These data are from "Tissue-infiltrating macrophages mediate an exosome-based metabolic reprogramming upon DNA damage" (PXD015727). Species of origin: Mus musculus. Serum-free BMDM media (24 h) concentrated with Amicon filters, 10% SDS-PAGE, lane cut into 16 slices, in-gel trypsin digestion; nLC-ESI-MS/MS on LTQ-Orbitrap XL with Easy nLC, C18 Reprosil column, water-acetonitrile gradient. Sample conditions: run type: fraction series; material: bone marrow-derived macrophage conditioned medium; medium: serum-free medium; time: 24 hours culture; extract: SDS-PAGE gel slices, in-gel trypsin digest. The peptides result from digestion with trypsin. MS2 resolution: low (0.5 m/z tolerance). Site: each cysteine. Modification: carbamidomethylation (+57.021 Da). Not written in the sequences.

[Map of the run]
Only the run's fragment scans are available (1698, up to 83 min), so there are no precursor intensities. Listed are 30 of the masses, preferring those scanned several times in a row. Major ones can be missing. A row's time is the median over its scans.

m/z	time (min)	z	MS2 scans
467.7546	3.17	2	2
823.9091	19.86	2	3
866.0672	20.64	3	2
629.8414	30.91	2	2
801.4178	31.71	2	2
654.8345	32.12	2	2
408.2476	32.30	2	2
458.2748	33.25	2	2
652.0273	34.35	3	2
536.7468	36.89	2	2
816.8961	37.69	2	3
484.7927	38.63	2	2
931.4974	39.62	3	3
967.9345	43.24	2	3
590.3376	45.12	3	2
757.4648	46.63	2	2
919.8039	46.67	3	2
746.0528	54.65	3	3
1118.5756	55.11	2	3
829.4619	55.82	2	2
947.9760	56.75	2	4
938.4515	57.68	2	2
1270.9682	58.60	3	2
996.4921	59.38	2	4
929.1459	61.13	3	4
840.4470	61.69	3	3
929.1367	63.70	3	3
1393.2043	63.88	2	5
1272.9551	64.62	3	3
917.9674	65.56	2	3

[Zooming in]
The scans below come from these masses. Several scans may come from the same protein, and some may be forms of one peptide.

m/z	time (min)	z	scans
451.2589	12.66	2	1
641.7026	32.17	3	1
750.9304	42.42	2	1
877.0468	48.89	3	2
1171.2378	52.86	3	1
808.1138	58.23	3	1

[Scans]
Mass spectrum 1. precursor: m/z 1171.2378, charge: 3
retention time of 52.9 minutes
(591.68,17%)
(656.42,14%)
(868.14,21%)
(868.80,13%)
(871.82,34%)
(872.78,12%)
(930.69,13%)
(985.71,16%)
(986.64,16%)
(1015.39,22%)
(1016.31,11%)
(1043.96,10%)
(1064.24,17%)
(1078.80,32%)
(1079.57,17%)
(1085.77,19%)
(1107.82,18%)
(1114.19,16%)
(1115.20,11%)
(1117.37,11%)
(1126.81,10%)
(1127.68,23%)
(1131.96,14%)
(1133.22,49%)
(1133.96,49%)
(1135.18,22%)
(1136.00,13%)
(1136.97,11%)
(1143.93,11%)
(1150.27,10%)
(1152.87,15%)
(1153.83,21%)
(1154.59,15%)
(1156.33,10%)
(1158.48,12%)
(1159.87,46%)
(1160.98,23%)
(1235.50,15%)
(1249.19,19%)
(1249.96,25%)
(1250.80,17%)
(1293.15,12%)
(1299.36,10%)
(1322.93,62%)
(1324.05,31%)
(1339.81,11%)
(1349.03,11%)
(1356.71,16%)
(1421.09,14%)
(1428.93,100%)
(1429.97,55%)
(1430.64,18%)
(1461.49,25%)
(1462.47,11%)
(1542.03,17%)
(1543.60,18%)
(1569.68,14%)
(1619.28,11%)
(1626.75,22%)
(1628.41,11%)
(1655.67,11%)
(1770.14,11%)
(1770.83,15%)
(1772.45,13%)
Best match: DGSGDSHPDFPEDADIDLKDVDKILLISEDLK (fairly high)
Source protein: Peptidyl-prolyl cis-trans isomerase D (Ppid, Q9CR16)
Identified fragments: 656.42 (b7), 868.14 (b9), 871.82 (y15^2+), 930.69 (y8), 985.71 (y17^2+), 1015.39 (b10), 1016.31 (b10 isotope), 1064.24 (b20^2+), 1078.80 (y19^2+), 1133.22 (y31^3+), 1235.50 (b23^2+), 1249.19 (y22^2+), 1322.93 (y23^2+), 1428.93 (y25^2+), 1461.49 (b27^2+), 1569.68 (b29^2+), 1626.75 (b30^2+ or y29^2+), 1655.67 (b16), 1770.83 (b17)

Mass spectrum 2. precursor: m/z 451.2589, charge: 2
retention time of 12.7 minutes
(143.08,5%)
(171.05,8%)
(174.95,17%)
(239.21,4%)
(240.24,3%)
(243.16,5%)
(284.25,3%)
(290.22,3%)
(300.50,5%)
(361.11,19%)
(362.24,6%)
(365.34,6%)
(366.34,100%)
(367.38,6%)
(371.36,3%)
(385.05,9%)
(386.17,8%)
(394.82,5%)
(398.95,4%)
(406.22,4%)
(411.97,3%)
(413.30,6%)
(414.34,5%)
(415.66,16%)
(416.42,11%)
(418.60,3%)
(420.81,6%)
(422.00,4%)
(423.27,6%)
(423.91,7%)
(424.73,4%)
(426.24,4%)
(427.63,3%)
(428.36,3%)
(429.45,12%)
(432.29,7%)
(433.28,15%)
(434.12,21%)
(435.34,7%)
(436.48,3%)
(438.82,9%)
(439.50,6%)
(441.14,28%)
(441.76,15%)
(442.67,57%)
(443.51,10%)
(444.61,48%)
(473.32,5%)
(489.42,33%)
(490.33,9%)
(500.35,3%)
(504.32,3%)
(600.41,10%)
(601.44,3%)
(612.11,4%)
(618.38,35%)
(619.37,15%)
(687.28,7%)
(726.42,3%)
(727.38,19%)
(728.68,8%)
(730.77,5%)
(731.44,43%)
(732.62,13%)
Best match: AVIEKADR (high)
Source protein: Peptidyl-prolyl cis-trans isomerase D (Ppid, Q9CR16)
Identified fragments: 143.08 (a2), 171.05 (b2), 174.95 (y1), 284.25 (b3), 290.22 (y2), 361.11 (y3), 362.24 (y3 isotope), 366.34 (y6^2+), 413.30 (b4), 415.66 (y7^2+), 442.67 (precursor-H2O^2+), 489.42 (y4), 490.33 (y4 isotope), 600.41 (y5-H2O), 618.38 (y5), 619.37 (y5 isotope), 727.38 (b7), 731.44 (y6), 732.62 (y6 isotope)

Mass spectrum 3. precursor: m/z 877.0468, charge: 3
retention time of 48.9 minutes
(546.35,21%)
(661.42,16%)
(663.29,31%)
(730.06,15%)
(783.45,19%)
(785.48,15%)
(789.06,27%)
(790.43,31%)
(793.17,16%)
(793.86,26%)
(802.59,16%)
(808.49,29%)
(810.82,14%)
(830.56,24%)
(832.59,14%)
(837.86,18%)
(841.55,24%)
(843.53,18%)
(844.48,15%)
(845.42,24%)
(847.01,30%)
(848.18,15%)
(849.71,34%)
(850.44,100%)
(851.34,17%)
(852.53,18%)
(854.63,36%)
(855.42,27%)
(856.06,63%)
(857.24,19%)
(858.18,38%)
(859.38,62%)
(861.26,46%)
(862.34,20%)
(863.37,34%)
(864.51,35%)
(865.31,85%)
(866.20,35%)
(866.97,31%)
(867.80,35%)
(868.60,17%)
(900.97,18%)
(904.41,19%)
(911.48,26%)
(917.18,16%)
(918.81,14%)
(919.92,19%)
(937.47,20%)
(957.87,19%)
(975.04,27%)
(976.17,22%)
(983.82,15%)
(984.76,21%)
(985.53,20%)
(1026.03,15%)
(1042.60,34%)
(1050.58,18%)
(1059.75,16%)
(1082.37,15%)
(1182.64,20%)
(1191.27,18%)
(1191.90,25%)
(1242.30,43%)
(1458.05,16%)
Best match: M[Oxidation]SNWQGAIDSCLEALEM[Oxidation]DPSNTK (fairly high)
Source protein: Peptidyl-prolyl cis-trans isomerase D (Ppid, Q9CR16)
Identified fragments: 546.35 (y5), 661.42 (y6), 663.29 (b5), 790.43 (b14^2+), 808.49 (y7), 847.01 (b15^2+), 863.37 (y15^2+), 904.41 (b8), 919.92 (y16^2+), 937.47 (y8), 983.82 (y18^2+), 984.76 (b17^2+), 1042.60 (b18^2+), 1050.58 (y9), 1182.64 (b21-H2O^2+), 1242.30 (b22^2+)

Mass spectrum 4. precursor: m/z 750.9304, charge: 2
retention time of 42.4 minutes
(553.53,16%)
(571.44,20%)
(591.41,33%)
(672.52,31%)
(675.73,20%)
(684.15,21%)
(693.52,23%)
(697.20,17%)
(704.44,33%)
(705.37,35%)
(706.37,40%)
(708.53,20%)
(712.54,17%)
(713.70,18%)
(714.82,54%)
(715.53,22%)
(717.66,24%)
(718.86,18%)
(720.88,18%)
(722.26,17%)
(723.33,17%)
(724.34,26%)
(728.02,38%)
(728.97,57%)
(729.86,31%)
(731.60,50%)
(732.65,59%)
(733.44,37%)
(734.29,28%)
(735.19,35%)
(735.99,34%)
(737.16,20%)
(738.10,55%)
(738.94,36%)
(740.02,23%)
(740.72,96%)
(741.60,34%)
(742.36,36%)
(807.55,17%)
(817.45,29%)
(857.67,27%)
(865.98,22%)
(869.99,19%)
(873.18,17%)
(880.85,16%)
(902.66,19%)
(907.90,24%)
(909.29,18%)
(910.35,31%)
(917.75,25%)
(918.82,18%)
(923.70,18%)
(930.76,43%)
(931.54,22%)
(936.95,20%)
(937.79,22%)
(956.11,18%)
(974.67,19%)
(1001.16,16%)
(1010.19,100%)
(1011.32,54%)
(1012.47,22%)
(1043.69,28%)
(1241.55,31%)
Best match: DVDKILLISEDLK (fairly high)
Source protein: Peptidyl-prolyl cis-trans isomerase D (Ppid, Q9CR16)
Identified fragments: 571.44 (b5), 591.41 (y5), 693.52 (y12^2+), 704.44 (y6), 742.36 (precursor-H2O^2+), 817.45 (y7), 930.76 (y8), 1043.69 (y9), 1241.55 (b11)

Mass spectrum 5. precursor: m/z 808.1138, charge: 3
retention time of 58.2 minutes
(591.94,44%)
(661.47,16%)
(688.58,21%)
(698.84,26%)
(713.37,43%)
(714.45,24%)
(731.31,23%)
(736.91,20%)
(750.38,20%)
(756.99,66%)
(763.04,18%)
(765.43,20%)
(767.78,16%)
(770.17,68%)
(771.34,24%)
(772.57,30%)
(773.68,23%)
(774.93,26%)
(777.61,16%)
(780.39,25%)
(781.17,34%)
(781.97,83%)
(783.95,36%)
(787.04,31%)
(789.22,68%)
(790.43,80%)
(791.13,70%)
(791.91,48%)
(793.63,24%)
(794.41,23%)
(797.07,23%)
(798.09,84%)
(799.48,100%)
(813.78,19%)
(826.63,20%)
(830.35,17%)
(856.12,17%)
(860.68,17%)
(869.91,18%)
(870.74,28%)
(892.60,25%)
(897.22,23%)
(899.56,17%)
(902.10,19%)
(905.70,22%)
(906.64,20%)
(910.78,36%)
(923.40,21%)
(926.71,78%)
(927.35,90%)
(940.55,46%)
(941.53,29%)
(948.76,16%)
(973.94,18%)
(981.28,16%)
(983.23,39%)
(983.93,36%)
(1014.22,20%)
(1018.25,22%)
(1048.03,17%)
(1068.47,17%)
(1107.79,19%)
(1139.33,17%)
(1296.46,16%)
Best match: DVDKILLISEDLKNIGNTFFK (high)
Source protein: Peptidyl-prolyl cis-trans isomerase D (Ppid, Q9CR16)
Identified fragments: 713.37 (y6), 714.45 (y6 isotope), 756.99 (y13^2+), 770.17 (y20^3+), 813.78 (y14^2+), 826.63 (y7), 869.91 (y15^2+), 892.60 (b8-H2O), 910.78 (b8), 926.71 (y16^2+), 940.55 (y8), 941.53 (y8 isotope), 983.23 (y17^2+), 1068.47 (y9)

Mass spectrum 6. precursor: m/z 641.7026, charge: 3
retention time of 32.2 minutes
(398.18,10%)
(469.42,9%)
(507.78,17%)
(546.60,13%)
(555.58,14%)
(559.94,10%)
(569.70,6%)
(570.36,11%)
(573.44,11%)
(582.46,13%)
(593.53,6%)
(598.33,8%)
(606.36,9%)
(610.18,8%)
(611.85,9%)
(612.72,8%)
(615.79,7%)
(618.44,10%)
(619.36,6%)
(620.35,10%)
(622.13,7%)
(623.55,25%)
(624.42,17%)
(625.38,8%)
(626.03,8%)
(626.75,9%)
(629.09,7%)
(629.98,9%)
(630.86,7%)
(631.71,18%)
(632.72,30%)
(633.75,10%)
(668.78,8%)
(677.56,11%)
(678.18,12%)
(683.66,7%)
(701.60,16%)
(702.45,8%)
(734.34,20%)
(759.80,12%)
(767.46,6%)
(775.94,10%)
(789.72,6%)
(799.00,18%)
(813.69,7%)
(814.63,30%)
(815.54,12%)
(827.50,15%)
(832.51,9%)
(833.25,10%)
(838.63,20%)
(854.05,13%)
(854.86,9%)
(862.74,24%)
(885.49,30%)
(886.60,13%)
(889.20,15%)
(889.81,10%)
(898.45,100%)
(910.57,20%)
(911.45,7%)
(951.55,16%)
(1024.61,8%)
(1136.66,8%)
Best match: KAQEIAPGDKAIQAELLK (high)
Source protein: Peptidyl-prolyl cis-trans isomerase D (Ppid, Q9CR16)
Identified fragments: 507.78 (y9^2+), 570.36 (b5), 573.44 (y5), 611.85 (b12^2+), 677.56 (y13^2+), 701.60 (y6), 702.45 (y6 isotope), 734.34 (y14^2+), 775.94 (b15^2+), 789.72 (y15-H2O^2+), 814.63 (y7), 815.54 (y7 isotope), 832.51 (b16^2+), 862.74 (y16^2+), 885.49 (y8), 886.60 (y8 isotope), 889.20 (b17^2+ or y17-H2O^2+), 898.45 (y17^2+), 910.57 (b9), 911.45 (b9 isotope)

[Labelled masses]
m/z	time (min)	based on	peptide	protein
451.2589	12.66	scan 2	AVIEKADR	Ppid
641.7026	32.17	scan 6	KAQEIAPGDKAIQAELLK	Ppid
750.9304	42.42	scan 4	DVDKILLISEDLK	Ppid
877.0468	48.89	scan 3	M[Oxidation]SNWQGAIDSCLEALEM[Oxidation]DPSNTK	Ppid
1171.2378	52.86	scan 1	DGSGDSHPDFPEDADIDLKDVDKILLISEDLK	Ppid
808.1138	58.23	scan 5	DVDKILLISEDLKNIGNTFFK	Ppid

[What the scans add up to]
- Scans 1, 2, 3, 4, 5 and 6: 6 peptides of Peptidyl-prolyl cis-trans isomerase D (Ppid, Q9CR16). These scans cover residues 196-235, 258-265, 286-308 and 332-349 of its 370 residues.